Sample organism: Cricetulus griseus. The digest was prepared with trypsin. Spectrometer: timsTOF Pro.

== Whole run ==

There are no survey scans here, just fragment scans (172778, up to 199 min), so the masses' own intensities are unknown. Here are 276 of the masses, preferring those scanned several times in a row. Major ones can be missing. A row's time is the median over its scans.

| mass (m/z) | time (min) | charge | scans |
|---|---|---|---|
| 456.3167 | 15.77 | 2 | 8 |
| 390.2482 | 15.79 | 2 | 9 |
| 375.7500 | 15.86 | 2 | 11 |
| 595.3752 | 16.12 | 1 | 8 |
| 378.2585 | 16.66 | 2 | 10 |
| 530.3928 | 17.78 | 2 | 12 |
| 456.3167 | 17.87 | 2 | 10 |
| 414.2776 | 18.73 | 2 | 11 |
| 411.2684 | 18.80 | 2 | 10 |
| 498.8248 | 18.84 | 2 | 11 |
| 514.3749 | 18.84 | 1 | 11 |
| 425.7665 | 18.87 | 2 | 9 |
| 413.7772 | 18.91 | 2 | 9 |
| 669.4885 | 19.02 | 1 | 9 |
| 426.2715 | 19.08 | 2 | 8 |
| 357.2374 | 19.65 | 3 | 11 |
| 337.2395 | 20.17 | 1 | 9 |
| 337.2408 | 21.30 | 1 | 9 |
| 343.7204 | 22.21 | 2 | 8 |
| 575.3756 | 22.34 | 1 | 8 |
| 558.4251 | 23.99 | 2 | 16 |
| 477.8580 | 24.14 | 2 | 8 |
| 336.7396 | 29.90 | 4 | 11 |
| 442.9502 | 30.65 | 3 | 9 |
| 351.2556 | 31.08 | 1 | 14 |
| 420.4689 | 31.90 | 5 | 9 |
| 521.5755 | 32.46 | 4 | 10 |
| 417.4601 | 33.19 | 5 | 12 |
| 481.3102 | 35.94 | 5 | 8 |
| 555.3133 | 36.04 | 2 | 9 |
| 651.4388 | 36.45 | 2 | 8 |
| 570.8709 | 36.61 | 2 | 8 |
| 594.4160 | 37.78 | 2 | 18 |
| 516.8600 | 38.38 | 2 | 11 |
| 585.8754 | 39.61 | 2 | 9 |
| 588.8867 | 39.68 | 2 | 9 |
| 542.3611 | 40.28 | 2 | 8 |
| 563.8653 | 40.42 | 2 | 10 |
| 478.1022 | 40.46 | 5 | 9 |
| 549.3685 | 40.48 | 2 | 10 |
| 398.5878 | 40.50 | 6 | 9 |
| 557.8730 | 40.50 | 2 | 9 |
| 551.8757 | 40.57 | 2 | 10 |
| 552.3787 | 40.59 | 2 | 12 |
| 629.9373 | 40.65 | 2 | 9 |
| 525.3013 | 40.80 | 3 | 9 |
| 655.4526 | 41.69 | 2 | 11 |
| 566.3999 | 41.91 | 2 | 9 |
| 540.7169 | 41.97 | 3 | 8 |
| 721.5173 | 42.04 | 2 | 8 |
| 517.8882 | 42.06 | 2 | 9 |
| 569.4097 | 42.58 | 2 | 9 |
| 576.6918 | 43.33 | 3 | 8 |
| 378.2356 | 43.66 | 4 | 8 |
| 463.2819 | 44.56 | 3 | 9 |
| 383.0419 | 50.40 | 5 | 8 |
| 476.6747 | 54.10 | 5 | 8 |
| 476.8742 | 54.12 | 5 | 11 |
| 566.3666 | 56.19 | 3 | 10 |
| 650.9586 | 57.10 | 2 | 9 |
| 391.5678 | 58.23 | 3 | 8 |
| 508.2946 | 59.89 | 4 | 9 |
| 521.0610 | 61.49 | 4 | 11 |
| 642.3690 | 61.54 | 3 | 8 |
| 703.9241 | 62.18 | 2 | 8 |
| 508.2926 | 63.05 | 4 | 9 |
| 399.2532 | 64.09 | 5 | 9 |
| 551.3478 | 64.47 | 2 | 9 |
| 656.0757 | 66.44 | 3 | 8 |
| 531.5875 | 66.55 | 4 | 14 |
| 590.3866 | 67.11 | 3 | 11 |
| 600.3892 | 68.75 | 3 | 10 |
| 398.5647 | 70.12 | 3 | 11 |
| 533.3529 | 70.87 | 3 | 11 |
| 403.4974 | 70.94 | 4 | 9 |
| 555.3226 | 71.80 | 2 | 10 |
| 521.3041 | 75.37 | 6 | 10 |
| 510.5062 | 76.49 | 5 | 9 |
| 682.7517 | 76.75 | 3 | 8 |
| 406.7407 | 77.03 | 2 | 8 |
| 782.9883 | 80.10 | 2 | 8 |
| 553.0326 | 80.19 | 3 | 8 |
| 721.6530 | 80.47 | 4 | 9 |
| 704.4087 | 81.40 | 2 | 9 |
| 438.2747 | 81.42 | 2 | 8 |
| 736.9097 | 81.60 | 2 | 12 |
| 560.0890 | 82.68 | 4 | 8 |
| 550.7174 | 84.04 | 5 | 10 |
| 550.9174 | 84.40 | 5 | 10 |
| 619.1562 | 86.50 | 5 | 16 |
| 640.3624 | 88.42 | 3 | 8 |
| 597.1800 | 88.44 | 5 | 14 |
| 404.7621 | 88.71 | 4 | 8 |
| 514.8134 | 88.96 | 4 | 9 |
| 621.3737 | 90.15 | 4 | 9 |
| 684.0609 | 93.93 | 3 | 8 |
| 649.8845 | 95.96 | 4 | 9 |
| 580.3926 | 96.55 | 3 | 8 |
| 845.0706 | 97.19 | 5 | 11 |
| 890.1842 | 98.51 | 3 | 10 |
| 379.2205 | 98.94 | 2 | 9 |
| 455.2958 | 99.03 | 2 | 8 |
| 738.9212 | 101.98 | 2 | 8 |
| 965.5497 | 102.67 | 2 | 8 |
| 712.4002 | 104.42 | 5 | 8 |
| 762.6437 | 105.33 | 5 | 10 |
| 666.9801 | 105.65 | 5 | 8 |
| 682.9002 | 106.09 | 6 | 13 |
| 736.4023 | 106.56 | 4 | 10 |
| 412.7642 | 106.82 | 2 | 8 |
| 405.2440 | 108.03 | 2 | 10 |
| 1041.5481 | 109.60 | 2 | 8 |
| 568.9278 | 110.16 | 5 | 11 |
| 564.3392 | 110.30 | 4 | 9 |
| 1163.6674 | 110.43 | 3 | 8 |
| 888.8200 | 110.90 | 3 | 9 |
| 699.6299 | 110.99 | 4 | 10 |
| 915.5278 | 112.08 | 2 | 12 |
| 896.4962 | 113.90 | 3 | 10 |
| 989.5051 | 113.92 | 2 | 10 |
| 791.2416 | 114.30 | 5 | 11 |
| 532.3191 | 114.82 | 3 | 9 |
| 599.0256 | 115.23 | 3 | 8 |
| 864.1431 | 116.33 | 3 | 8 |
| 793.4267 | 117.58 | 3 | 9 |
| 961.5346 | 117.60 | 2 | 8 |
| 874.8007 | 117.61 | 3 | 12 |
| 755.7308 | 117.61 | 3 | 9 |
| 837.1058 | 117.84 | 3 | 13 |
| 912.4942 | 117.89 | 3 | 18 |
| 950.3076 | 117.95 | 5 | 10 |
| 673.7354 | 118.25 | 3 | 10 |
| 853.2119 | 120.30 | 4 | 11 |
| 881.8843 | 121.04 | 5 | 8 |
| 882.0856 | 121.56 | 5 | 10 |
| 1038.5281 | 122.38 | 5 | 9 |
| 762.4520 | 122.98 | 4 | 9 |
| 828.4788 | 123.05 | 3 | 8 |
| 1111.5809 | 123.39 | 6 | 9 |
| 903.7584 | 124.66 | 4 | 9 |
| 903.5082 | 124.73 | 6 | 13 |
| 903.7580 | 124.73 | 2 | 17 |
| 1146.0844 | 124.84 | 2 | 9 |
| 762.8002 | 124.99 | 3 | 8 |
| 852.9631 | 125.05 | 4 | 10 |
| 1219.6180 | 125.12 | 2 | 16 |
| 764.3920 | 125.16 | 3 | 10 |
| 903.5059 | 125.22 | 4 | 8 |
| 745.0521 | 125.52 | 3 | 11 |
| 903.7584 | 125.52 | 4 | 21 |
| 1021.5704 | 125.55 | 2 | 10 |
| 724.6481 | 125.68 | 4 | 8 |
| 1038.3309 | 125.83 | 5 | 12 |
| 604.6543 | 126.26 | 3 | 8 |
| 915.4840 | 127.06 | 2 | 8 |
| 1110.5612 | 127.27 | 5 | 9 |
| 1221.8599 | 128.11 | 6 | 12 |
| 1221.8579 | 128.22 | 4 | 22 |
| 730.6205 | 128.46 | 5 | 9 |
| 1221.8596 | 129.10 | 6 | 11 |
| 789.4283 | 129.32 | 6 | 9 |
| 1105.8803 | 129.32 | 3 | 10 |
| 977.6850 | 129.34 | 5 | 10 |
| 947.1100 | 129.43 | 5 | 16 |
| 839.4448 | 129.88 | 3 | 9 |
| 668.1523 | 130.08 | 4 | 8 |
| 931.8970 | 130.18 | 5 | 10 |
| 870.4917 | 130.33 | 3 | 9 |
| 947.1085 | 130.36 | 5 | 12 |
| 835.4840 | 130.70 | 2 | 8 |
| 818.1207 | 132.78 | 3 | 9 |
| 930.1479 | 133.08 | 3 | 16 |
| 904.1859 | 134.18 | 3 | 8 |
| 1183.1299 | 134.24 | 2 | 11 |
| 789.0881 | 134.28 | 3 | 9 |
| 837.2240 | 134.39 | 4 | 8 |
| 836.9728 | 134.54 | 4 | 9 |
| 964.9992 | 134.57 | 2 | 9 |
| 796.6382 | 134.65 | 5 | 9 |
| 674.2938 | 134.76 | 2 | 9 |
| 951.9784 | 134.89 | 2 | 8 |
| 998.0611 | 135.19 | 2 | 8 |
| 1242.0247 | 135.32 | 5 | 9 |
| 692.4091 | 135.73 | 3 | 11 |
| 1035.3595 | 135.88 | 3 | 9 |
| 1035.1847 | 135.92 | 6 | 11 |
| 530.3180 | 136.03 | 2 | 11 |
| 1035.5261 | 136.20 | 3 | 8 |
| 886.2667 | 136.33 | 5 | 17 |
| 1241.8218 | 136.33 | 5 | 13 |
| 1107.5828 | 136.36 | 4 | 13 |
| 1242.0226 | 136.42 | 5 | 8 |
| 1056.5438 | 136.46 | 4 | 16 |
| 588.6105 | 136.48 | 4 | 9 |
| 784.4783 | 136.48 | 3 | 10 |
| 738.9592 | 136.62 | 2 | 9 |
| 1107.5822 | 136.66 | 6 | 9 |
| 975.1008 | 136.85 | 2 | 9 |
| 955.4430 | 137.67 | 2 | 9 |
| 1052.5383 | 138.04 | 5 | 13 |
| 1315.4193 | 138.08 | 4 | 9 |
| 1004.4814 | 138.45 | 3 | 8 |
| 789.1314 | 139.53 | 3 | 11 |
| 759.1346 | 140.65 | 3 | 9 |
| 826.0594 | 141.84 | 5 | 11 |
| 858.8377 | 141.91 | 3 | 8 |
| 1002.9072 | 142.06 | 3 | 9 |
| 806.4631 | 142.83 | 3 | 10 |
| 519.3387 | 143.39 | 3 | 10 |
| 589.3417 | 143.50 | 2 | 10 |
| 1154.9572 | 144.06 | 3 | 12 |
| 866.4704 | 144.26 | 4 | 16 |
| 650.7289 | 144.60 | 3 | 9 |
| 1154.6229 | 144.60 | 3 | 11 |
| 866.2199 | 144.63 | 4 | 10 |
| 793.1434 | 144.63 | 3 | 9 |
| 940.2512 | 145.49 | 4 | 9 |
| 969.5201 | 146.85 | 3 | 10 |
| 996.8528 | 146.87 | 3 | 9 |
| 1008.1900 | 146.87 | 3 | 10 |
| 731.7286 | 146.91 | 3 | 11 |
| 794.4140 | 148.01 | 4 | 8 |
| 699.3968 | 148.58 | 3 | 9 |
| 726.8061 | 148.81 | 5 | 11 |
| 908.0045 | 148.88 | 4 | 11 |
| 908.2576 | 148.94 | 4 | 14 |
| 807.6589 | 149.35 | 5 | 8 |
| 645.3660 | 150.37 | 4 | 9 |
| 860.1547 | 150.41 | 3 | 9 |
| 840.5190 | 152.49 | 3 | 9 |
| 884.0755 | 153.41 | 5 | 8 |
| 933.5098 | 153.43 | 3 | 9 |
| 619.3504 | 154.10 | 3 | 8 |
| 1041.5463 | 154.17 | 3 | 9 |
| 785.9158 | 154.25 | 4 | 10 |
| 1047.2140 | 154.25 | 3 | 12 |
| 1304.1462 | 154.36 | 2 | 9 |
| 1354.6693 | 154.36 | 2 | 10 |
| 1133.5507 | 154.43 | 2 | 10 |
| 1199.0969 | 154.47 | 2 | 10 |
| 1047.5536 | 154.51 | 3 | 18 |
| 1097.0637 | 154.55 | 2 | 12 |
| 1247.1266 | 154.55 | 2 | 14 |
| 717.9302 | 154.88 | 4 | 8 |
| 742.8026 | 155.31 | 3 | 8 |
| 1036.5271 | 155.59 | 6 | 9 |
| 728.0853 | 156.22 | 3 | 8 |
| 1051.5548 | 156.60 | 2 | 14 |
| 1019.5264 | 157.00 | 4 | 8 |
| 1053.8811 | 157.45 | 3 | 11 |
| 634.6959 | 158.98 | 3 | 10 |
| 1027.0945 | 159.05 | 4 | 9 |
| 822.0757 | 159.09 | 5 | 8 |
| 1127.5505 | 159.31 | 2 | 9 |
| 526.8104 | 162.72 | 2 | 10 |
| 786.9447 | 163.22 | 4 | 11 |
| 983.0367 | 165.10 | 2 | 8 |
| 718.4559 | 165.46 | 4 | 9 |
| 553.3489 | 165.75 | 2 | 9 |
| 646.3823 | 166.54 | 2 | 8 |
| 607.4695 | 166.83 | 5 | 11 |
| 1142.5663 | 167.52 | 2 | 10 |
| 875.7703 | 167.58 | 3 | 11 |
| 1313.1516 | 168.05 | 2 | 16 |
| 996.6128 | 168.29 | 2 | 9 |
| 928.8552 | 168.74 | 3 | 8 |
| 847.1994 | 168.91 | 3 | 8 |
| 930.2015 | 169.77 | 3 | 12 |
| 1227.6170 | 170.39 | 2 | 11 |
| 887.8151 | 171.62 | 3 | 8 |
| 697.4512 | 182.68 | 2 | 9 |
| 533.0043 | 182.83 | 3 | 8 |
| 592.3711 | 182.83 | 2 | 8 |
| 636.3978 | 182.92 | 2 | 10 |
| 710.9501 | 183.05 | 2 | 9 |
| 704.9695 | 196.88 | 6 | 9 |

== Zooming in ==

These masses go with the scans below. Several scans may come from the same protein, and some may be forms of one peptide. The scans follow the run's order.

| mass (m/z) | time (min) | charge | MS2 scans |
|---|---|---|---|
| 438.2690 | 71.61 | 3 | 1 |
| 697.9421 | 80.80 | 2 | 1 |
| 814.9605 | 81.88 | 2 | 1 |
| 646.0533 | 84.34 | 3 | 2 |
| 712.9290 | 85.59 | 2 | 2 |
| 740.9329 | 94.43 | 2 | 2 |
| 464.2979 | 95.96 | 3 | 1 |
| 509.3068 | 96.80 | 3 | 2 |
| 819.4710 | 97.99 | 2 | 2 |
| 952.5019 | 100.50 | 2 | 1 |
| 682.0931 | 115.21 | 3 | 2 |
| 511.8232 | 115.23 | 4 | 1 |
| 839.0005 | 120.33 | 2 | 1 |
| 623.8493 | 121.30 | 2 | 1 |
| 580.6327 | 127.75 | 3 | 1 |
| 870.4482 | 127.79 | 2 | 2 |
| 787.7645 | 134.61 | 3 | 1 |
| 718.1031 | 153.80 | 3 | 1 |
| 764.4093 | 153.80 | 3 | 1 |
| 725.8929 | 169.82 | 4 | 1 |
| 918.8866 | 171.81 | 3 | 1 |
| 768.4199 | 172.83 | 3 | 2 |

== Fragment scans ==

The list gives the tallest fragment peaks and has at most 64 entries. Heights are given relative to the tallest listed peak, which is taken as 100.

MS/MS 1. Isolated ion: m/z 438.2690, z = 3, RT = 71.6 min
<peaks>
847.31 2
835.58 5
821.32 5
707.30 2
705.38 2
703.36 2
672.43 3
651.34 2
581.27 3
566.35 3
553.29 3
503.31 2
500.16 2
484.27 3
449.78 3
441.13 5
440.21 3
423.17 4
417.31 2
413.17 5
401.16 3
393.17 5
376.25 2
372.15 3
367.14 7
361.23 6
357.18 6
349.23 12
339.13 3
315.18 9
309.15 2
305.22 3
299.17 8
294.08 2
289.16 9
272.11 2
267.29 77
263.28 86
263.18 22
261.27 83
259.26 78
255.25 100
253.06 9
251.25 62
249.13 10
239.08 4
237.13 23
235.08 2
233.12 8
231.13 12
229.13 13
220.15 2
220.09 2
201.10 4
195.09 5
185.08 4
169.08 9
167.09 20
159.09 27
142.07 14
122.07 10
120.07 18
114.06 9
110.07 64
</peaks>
Potential peptides: unidentified

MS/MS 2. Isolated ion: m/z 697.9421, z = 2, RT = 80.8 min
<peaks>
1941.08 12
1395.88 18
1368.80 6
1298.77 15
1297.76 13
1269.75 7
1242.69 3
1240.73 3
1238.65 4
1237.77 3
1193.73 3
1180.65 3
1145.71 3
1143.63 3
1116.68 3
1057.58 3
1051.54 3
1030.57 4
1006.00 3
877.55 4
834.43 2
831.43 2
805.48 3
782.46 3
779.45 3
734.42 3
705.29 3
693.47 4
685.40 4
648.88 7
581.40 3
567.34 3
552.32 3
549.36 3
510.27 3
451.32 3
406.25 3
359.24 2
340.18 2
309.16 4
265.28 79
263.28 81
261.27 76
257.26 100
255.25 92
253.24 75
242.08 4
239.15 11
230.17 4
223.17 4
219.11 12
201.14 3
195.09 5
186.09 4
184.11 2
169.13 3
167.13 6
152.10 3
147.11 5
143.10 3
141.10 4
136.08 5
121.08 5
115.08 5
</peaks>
Potential peptides: no confident match

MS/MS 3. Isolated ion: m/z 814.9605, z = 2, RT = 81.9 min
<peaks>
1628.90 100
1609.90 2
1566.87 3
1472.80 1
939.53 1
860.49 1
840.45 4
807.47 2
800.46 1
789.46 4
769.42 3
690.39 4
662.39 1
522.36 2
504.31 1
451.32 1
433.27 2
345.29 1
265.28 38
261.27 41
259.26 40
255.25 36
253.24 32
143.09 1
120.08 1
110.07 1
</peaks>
Potential peptides:
#1 [TMTpro]-QAWVASC[Carbamidomethyl]AK[TMTpro] | good
Explained peaks:
- b1, 433.27
- y1, 451.32
- b2, 504.31
- y2, 522.36
- a3, 662.39
- b3, 690.39
- y4, 769.42
- b4, 789.46
- y5, 840.45
- b5, 860.49
- y6, 939.53
- parent, 1628.90

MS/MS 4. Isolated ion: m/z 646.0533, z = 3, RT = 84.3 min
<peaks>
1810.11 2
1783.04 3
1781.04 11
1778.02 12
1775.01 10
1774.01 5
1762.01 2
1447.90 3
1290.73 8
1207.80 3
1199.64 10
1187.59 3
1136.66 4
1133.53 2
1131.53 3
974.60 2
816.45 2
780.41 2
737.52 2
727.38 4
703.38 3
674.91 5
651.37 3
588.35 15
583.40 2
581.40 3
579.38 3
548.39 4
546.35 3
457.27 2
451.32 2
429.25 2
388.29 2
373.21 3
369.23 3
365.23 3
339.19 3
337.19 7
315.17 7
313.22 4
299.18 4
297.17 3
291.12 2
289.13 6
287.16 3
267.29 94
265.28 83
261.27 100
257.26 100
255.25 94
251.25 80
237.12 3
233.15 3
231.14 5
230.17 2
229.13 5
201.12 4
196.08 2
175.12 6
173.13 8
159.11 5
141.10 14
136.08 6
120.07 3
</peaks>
Potential peptides:
#1 [TMTpro]-K[TMTpro]PASGALDVSLNR | good
Explained peaks:
- y5, 588.35
- b8^2, 674.91
- y6, 703.38
- b1, 737.52
- y7, 816.45
- y12, 1199.64
- b9, 1447.90
- b12, 1762.01

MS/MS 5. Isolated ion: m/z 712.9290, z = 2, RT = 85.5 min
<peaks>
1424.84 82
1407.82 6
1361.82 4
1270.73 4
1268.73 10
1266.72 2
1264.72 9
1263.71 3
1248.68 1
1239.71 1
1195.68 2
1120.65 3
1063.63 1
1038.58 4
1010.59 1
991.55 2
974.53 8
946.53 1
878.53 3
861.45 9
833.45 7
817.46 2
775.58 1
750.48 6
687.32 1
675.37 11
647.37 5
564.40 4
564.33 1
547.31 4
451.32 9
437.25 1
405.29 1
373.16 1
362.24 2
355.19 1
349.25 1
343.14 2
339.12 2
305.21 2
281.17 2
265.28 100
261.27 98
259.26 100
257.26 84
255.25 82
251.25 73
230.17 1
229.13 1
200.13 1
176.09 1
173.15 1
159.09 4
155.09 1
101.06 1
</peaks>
Potential peptides:
#1 [TMTpro]-GANQWIK[TMTpro] | good
Explained peaks:
- immonium W, 159.09
- whole tag, 305.21
- b1, 362.24
- y1, 451.32
- b3, 547.31
- y2, 564.40
- a4, 647.37
- b4, 675.37
- y3, 750.48
- a5, 833.45
- b5, 861.45
- y4, 878.53
- a6, 946.53
- b6, 974.53
- y6, 1063.63
- parent, 1424.84

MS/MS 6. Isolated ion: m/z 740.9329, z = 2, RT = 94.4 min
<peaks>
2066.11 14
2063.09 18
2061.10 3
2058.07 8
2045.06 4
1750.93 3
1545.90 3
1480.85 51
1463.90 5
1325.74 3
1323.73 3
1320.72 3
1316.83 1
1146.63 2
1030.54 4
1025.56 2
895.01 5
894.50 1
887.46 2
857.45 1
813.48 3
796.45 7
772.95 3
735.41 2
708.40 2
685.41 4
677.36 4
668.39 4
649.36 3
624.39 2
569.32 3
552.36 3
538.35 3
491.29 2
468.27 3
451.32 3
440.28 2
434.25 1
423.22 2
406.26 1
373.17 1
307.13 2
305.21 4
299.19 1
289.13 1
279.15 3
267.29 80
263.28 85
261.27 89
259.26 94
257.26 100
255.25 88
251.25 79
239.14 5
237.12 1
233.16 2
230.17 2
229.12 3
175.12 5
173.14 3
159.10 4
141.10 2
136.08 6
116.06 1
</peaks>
Potential peptides:
#1 [TMTpro]-YTVQFSK[TMTpro] | good
Explained peaks:
- immonium Y, 136.08
- whole tag, 305.21
- a1, 440.28
- y1, 451.32
- b1, 468.27
- y2, 538.35
- b2, 569.32
- b3, 668.39
- y3, 685.41
- b4, 796.45
- y4, 813.48
- b6, 1030.54
- parent, 1480.85

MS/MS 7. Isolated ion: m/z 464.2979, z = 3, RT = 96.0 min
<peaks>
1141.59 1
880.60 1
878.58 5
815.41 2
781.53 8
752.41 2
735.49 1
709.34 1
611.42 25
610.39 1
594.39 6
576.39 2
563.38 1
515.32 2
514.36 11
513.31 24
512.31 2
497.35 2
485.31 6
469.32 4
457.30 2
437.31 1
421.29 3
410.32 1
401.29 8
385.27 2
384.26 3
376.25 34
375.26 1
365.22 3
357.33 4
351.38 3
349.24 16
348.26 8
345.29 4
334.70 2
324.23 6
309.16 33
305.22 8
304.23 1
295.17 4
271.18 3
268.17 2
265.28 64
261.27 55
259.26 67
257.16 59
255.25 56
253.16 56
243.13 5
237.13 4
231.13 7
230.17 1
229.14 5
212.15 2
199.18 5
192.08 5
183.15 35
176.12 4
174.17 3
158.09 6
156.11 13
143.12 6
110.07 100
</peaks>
Potential peptides:
#1 [TMTpro]-AHPGLPILIR | firm
Explained peaks:
- immonium H, 110.07
- y1-NH3, 158.09
- b2^2, 257.16
- y2-NH3, 271.18
- int. LPI, 324.23
- a1, 348.26
- int. PGLP, 365.22
- b1, 376.25
- y3-NH3, 384.26
- y3, 401.29
- a2, 485.31
- y4-NH3, 497.35
- b2, 513.31
- y4, 514.36
- y5-NH3, 594.39
- y5, 611.42
- y7, 781.53
- y8, 878.58

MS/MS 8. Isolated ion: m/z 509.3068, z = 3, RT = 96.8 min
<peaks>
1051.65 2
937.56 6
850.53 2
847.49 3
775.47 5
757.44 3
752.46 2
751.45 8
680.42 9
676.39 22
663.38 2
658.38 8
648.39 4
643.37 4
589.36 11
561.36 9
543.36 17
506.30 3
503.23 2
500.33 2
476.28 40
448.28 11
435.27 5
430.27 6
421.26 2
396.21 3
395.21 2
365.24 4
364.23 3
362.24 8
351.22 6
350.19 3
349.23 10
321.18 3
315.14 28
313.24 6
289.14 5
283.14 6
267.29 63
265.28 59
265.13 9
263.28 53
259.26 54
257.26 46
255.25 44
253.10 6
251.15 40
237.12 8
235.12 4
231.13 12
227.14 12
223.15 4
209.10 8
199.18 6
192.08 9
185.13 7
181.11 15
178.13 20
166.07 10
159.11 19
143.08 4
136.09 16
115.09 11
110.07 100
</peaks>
Potential peptides:
#1 [TMTpro]-GNISVAHLLAAR | firm
Explained peaks:
- immonium H, 110.07
- b1, 362.24
- int. HLL, 364.23
- int. SVAH, 395.21
- int. VAHL, 421.26
- y4, 430.27
- int. AHLL, 435.27
- a2, 448.28
- b2, 476.28
- y5, 543.36
- a3, 561.36
- b3, 589.36
- b4-H2O, 658.38
- y6-NH3, 663.38
- b4, 676.39
- y6, 680.42
- y7, 751.45
- b5-H2O, 757.44
- b5, 775.47
- y8, 850.53
- y9, 937.56

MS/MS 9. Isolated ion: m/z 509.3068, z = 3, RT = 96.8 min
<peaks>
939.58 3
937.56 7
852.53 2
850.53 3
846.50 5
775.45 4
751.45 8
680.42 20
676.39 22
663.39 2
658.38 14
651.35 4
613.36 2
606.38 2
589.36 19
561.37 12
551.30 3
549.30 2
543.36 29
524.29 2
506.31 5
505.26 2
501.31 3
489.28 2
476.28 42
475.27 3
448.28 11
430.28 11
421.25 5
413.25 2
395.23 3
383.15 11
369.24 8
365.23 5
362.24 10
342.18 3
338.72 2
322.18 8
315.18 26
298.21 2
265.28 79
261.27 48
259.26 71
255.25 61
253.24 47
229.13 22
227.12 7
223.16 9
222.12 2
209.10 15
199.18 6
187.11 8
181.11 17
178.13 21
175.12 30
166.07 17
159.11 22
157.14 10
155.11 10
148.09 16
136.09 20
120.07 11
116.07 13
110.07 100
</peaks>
The same precursor as scan 8 and at about the same time. The peaks in common include scan 8's b3, b4, y4, y5, y6, y7, y8 and y9.
Potential peptides:
#1 [TMTpro]-GNISVAHLLAAR | firm
Explained peaks:
- immonium H, 110.07
- y1, 175.12
- y2-NH3, 229.13
- int. AHL, 322.18
- b1, 362.24
- y4-NH3, 413.25
- y4, 430.28
- a2, 448.28
- b2, 476.28
- y5, 543.36
- a3, 561.37
- b3, 589.36
- b4-H2O, 658.38
- y6-NH3, 663.39
- b4, 676.39
- y6, 680.42
- y7, 751.45
- b6, 846.50
- y8, 850.53
- y9, 937.56

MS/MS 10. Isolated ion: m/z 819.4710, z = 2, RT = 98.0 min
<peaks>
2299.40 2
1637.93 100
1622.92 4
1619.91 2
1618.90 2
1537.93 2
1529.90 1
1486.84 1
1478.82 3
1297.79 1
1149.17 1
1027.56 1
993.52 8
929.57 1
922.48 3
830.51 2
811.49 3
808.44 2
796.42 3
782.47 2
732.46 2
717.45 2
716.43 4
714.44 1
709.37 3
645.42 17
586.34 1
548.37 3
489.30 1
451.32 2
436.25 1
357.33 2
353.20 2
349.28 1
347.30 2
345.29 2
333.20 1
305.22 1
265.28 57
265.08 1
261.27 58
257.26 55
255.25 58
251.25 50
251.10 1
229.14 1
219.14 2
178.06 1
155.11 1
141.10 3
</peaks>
Potential peptides:
#1 [TMTpro]-MLC[Carbamidomethyl]VNAPPK[TMTpro] | good
Explained peaks:
- whole tag, 305.22
- b1, 436.25
- y1, 451.32
- y2, 548.37
- y3, 645.42
- b3, 709.37
- b4, 808.44
- y5, 830.51
- b5, 922.48
- y6, 929.57
- b6, 993.52
- parent, 1637.93

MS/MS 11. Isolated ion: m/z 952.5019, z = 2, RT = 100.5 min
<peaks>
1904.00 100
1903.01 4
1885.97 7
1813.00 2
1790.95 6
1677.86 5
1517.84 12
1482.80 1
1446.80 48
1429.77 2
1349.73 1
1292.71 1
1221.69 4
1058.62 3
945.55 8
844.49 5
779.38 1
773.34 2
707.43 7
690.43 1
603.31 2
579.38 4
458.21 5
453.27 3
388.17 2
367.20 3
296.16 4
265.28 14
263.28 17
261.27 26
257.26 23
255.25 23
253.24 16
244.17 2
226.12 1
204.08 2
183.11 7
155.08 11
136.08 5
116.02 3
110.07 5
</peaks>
Potential peptides:
#1 [Acetyl]-ALC[Carbamidomethyl]APGAYLTHQQK[TMTpro] | firm
Explained peaks:
- immonium H, 110.07
- immonium Y, 136.08
- int. APG, 226.12
- b4, 458.21
- y2, 579.38
- int. PGAYLT, 603.31
- y3, 707.43
- y4, 844.49
- y5, 945.55
- y6, 1058.62
- y7, 1221.69
- y8, 1292.71
- y9, 1349.73
- y10-NH3, 1429.77
- y10, 1446.80
- y11, 1517.84
- y12, 1677.86
- y13, 1790.95
- parent, 1904.00

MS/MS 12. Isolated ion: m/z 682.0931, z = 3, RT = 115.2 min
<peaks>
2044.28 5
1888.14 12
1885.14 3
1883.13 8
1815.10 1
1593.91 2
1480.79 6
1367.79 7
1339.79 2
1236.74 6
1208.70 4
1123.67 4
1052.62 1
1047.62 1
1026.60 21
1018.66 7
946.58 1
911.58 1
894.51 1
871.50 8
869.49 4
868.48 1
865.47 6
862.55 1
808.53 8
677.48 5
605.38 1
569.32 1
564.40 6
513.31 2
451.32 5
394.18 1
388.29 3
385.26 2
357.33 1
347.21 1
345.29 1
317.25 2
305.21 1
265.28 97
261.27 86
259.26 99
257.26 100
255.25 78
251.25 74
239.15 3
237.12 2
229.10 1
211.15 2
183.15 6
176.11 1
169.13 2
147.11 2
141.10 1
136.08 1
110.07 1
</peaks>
Potential peptides:
#1 [TMTpro]-SK[TMTpro]SDPIMLLK[TMTpro] | good
Explained peaks:
- whole tag, 305.21
- y1, 451.32
- y2, 564.40
- y3, 677.48
- y4, 808.53
- b3, 911.58
- y6, 1018.66
- b4, 1026.60
- b5, 1123.67
- b6, 1236.74
- a7, 1339.79
- b7, 1367.79

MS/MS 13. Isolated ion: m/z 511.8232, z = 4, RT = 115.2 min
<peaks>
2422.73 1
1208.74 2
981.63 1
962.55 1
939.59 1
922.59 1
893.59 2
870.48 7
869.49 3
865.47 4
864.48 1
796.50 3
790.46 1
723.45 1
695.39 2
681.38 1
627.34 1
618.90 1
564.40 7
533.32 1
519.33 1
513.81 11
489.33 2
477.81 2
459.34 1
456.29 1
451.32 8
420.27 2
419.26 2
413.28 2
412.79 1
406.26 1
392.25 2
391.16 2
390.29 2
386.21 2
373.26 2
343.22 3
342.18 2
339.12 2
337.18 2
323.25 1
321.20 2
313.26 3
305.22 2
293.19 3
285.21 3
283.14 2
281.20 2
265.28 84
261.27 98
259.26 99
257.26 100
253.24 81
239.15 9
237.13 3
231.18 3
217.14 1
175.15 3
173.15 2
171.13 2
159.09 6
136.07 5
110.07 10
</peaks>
Potential peptides:
#1 [TMTpro]-SK[TMTpro]SDPIMLLK[TMTpro] | good
Explained peaks:
- whole tag, 305.22
- b1, 392.25
- y1, 451.32
- b3^2, 456.29
- b4^2, 513.81
- y2, 564.40

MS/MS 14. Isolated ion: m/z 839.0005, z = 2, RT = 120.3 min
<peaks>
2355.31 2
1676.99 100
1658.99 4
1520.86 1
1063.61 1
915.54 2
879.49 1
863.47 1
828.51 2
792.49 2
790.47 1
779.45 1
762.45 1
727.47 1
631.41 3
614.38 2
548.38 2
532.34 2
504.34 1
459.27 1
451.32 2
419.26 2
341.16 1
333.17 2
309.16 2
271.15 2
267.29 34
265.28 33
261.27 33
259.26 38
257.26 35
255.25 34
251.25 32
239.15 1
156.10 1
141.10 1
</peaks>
Potential peptides:
#1 [TMTpro]-NLVMSTLYK[TMTpro] | good
Explained peaks:
- b1, 419.26
- y1, 451.32
- a2, 504.34
- b2, 532.34
- y2, 614.38
- b3, 631.41
- y3, 727.47
- b4, 762.45
- y4, 828.51
- y5, 915.54
- b7, 1063.61
- parent, 1676.99

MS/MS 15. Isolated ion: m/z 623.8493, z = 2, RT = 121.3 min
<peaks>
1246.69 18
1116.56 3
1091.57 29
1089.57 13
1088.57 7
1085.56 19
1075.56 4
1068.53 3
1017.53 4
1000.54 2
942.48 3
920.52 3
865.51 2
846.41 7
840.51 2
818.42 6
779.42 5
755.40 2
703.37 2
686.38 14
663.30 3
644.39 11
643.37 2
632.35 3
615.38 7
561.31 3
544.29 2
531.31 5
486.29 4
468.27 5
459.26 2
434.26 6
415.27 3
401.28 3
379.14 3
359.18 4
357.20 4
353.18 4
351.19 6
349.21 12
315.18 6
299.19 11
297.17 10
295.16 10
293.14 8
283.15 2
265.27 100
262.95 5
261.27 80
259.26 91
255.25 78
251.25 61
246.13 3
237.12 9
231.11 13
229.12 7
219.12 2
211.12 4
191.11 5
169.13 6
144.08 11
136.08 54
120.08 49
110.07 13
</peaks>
Potential peptides:
#1 [TMTpro]-YFAC[Carbamidomethyl]LLR | good
Explained peaks:
- immonium F, 120.08
- immonium Y, 136.08
- y3, 401.28
- b1, 468.27
- y4-NH3, 544.29
- y4, 561.31
- y5, 632.35
- b3, 686.38
- y6, 779.42
- a4, 818.42
- b4, 846.41
- parent, 1246.69

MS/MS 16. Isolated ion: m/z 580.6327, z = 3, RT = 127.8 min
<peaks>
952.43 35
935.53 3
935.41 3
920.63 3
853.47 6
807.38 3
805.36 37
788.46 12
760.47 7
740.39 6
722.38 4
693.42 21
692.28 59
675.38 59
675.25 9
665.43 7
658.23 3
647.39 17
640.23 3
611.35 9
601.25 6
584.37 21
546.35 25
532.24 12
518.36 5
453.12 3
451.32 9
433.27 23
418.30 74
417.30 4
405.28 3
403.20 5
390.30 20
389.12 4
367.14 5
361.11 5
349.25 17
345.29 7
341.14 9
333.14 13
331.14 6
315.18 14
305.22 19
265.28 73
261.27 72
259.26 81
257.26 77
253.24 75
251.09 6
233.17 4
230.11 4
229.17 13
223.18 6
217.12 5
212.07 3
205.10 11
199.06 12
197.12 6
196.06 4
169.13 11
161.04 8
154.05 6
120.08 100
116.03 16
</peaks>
Potential peptides:
#1 [TMTpro]-LPC[Carbamidomethyl]IFIC[Carbamidomethyl]ENNR | firm
Explained peaks:
- immonium F, 120.08
- a1, 390.30
- y3, 403.20
- b1, 418.30
- y4, 532.24
- a3, 647.39
- y5-NH3, 675.25
- b3, 675.38
- y5, 692.28
- a4, 760.47
- b4, 788.46
- y6, 805.36
- y7-NH3, 935.41
- b5, 935.53
- y7, 952.43

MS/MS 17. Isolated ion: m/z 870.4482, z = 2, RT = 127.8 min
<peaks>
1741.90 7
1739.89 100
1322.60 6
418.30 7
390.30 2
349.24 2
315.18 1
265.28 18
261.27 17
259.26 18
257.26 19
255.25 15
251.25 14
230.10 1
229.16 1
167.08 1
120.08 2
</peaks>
Potential peptides:
#1 [TMTpro]-LPC[Carbamidomethyl]IFIC[Carbamidomethyl]ENNR | tentative
Explained peaks:
- immonium F, 120.08
- a1, 390.30
- b1, 418.30
- y10, 1322.60
- parent, 1739.89

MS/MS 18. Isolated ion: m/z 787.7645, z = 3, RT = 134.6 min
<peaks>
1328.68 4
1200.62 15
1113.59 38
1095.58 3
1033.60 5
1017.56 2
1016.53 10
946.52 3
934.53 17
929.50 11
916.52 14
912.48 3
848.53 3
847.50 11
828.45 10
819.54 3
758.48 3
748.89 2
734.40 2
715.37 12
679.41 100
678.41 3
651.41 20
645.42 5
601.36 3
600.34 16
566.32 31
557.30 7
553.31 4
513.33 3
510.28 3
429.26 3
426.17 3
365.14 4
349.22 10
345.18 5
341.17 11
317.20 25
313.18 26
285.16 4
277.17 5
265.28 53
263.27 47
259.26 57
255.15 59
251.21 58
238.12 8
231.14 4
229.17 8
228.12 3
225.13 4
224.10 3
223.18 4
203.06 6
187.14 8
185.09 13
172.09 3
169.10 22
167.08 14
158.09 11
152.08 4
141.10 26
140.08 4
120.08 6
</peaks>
Potential peptides:
#1 [TMTpro]-GFGLPASVQSPSTLDSALGPR | firm
Explained peaks:
- immonium F, 120.08
- int. PA-CO, 141.10
- y1-NH3, 158.09
- int. PA, 169.10
- y2-NH3, 255.15
- y11^2, 557.30
- b3, 566.32
- y6, 600.34
- a4, 651.41
- b4, 679.41
- y7, 715.37
- y15-H2O^2, 748.89
- y8, 828.45
- b6, 847.50
- y9-NH3, 912.48
- b7-H2O, 916.52
- y9, 929.50
- b7, 934.53
- y10, 1016.53
- b8, 1033.60
- y11-H2O, 1095.58
- y11, 1113.59
- y12, 1200.62
- y13, 1328.68

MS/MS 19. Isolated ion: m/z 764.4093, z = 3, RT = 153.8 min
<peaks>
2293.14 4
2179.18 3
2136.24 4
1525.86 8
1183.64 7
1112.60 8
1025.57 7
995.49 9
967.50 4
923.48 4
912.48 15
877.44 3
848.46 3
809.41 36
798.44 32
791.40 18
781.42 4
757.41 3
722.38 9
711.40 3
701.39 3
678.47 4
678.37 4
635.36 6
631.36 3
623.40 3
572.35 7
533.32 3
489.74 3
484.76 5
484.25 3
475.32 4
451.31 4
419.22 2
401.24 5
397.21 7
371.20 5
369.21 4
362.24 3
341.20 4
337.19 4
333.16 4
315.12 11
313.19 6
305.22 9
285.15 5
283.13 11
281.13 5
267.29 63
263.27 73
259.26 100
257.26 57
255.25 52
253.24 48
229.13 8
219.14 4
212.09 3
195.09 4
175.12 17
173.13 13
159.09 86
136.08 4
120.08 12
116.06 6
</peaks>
Potential peptides:
#1 [TMTpro]-GLC[Carbamidomethyl]SSWLASLNPEQGLVR | firm
Explained peaks:
- immonium W, 159.09
- y1, 175.12
- b1, 362.24
- b2, 475.32
- y5, 572.35
- b3, 635.36
- y6, 701.39
- b4, 722.38
- y7-NH3, 781.42
- b5-H2O, 791.40
- y7, 798.44
- b5, 809.41
- y8, 912.48
- a6, 967.50
- b6, 995.49
- y9, 1025.57
- y10, 1112.60
- y11, 1183.64

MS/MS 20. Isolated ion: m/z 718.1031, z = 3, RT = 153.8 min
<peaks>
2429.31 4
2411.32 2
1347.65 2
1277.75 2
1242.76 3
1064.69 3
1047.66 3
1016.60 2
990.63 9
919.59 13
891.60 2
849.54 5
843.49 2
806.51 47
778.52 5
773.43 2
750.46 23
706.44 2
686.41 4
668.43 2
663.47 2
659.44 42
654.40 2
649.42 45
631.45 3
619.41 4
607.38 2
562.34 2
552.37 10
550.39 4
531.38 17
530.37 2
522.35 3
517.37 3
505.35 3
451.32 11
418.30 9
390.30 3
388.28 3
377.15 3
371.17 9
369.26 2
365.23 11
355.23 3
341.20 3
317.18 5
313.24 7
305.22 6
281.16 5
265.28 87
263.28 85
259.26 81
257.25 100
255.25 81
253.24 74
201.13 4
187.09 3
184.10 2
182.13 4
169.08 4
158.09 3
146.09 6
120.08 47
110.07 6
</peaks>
Potential peptides:
#1 [TMTpro]-LLQFLAGQQVTPTK[TMTpro] | firm
Explained peaks:
- immonium F, 120.08
- whole tag, 305.22
- a1, 390.30
- b1, 418.30
- y1, 451.32
- b2, 531.38
- y2, 552.37
- a3, 631.45
- y3, 649.42
- b3, 659.44
- y4, 750.46
- a4, 778.52
- b4, 806.51
- y5, 849.54
- a5, 891.60
- b5, 919.59
- b6, 990.63
- b7, 1047.66

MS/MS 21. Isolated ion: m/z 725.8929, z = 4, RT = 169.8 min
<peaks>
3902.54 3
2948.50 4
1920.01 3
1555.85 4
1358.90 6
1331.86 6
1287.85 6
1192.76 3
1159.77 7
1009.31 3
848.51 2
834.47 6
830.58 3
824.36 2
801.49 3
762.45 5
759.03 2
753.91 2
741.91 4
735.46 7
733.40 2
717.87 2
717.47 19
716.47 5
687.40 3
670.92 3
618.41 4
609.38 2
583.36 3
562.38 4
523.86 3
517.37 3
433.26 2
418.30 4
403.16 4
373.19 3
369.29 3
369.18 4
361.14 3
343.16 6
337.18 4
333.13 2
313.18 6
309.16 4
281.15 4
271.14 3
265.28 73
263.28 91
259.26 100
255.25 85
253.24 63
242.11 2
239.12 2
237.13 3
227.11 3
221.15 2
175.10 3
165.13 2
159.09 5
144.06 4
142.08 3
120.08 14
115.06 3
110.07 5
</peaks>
Potential peptides:
#1 [TMTpro]-ILSVIGEC[Carbamidomethyl]IDNFGPSC[Carbamidomethyl]VGVQK[TMTpro] | good
Explained peaks:
- immonium F, 120.08
- b1, 418.30
- b3, 618.41
- b4, 717.47
- y4, 735.46

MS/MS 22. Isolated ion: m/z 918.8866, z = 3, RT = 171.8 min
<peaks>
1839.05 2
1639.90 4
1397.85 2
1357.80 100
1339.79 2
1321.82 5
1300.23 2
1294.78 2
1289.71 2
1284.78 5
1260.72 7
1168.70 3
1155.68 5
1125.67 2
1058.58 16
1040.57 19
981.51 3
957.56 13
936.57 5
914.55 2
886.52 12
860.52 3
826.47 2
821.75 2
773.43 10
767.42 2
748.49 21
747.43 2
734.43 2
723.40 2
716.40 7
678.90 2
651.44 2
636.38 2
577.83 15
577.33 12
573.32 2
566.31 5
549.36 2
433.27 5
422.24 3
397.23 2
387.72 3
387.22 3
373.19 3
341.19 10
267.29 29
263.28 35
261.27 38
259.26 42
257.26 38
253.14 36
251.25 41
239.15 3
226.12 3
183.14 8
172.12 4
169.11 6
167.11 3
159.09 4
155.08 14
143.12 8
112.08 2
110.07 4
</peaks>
Potential peptides:
#1 [TMTpro]-QPWGLATLLLPPGAVSTPLSK[TMTpro] | firm
Explained peaks:
- immonium W, 159.09
- int. PGA, 226.12
- int. PPGAV, 422.24
- b1, 433.27
- y3, 651.44
- b3, 716.40
- y4, 748.49
- b4, 773.43
- b5, 886.52
- y6, 936.57
- b6, 957.56
- b7-H2O, 1040.57
- b7, 1058.58
- b9, 1284.78
- y11-H2O, 1339.79
- y11, 1357.80
- b10, 1397.85

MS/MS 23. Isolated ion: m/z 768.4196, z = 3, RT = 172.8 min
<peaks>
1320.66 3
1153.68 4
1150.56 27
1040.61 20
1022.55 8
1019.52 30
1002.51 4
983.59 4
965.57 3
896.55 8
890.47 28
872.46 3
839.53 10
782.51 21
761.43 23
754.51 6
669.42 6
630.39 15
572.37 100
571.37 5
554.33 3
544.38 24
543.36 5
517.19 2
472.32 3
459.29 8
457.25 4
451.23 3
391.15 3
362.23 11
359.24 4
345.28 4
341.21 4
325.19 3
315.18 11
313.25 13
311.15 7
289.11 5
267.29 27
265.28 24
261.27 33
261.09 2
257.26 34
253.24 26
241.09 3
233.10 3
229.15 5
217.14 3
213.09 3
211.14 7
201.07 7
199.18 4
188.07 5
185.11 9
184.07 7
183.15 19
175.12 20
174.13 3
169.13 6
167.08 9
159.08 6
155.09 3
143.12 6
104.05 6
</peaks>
Potential peptides:
#1 [TMTpro]-GPLPLGGSGLMEEMSALLAR | firm
Explained peaks:
- immonium M, 104.05
- int. SA, 159.08
- y1, 175.12
- int. PL-CO, 183.15
- int. PL, 211.14
- int. ME-CO, 233.10
- int. ME, 261.09
- y3, 359.24
- b1, 362.23
- b2, 459.29
- y4, 472.32
- y5, 543.36
- a3, 544.38
- b3, 572.37
- y6, 630.39
- b4, 669.42
- a5, 754.51
- y7, 761.43
- b5, 782.51
- b6, 839.53
- y8-H2O, 872.46
- y8, 890.47
- b7, 896.55
- b8-H2O, 965.57
- b8, 983.59
- y9, 1019.52
- b9, 1040.61
- y10, 1150.56
- b10, 1153.68
- y12, 1320.66

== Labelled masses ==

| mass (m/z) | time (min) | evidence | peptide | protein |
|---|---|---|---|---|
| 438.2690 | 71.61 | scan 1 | not assigned | - |
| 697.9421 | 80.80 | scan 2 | not assigned | - |
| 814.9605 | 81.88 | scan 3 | [TMTpro]-QAWVASC[Carbamidomethyl]AK[TMTpro] | Cep131 |
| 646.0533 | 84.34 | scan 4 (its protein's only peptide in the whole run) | [TMTpro]-K[TMTpro]PASGALDVSLNR | Cops8 (rests on one peptide) |
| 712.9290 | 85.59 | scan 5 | [TMTpro]-GANQWIK[TMTpro] | Pdha1 |
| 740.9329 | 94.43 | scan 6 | [TMTpro]-YTVQFSK[TMTpro] | Ccar1 |
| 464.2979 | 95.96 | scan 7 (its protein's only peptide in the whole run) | [TMTpro]-AHPGLPILIR | Ndufa2 (rests on one peptide) |
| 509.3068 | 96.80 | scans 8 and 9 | [TMTpro]-GNISVAHLLAAR | Fam98a |
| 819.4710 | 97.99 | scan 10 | [TMTpro]-MLC[Carbamidomethyl]VNAPPK[TMTpro] | Fam98a |
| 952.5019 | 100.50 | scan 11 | [Acetyl]-ALC[Carbamidomethyl]APGAYLTHQQK[TMTpro] | NADH dehydrogenase [ubiquinone] 1 beta subcomplex subunit 9 (A0A9J7JYH3) |
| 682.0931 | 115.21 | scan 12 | [TMTpro]-SK[TMTpro]SDPIMLLK[TMTpro] | Pdha1 |
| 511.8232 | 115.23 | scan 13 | [TMTpro]-SK[TMTpro]SDPIMLLK[TMTpro] | Pdha1 |
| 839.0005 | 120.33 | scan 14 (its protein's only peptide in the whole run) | [TMTpro]-NLVMSTLYK[TMTpro] | L-methionine (R)-S-oxide reductase (A0A061IQZ3) (rests on one peptide) |
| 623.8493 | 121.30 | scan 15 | [TMTpro]-YFAC[Carbamidomethyl]LLR | NADH dehydrogenase [ubiquinone] 1 beta subcomplex subunit 9 (A0A9J7JYH3) |
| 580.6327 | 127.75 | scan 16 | [TMTpro]-LPC[Carbamidomethyl]IFIC[Carbamidomethyl]ENNR | Pdha1 |
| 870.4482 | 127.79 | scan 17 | [TMTpro]-LPC[Carbamidomethyl]IFIC[Carbamidomethyl]ENNR (uncertain) | Pdha1, if the peptide is right |
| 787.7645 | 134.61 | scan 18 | [TMTpro]-GFGLPASVQSPSTLDSALGPR | Cep131 |
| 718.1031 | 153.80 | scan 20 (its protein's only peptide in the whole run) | [TMTpro]-LLQFLAGQQVTPTK[TMTpro] | Checkpoint protein HUS1 (A0A061IM29) (rests on one peptide) |
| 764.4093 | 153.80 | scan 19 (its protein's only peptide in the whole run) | [TMTpro]-GLC[Carbamidomethyl]SSWLASLNPEQGLVR | Ndor1 (rests on one peptide) |
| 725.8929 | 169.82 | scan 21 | [TMTpro]-ILSVIGEC[Carbamidomethyl]IDNFGPSC[Carbamidomethyl]VGVQK[TMTpro] | Poly(A) RNA polymerase, mitochondrial (A0A8C2MDN0) |
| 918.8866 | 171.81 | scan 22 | [TMTpro]-QPWGLATLLLPPGAVSTPLSK[TMTpro] | Poly(A) RNA polymerase, mitochondrial (A0A8C2MDN0) |
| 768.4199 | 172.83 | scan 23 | [TMTpro]-GPLPLGGSGLMEEMSALLAR | Enah |

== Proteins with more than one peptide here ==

- Scans 3 and 18: 2 peptides of Centrosomal protein of 131 kDa isoform X1 (Cep131, A0A9J7JNT5). These scans cover residues 135-155 and 856-864 of its 1072 residues.
- Scans 5, 12, 13 and 16: 3 peptides of Pyruvate dehydrogenase E1 component subunit alpha (Pdha1, G3H5K6). These scans cover residues 216-226, 312-321 and 379-385 of its 390 residues. Scan 17 may belong here too.
- Scans 8, 9 and 10: 2 peptides of Protein FAM98A isoform X2 (Fam98a, A0A9J7GFW7). These scans cover residues 147-155 and 284-295 of its 545 residues.
- Scans 11 and 15: 2 peptides of NADH dehydrogenase [ubiquinone] 1 beta subcomplex subunit 9 (LOC113830680, A0A9J7JYH3). These scans cover residues 2-15 and 39-45 of its 179 residues.
- Scans 21 and 22: 2 peptides of Poly(A) RNA polymerase, mitochondrial (LOC100759832, A0A8C2MDN0). These scans cover residues 287-307 and 526-546 of its 584 residues.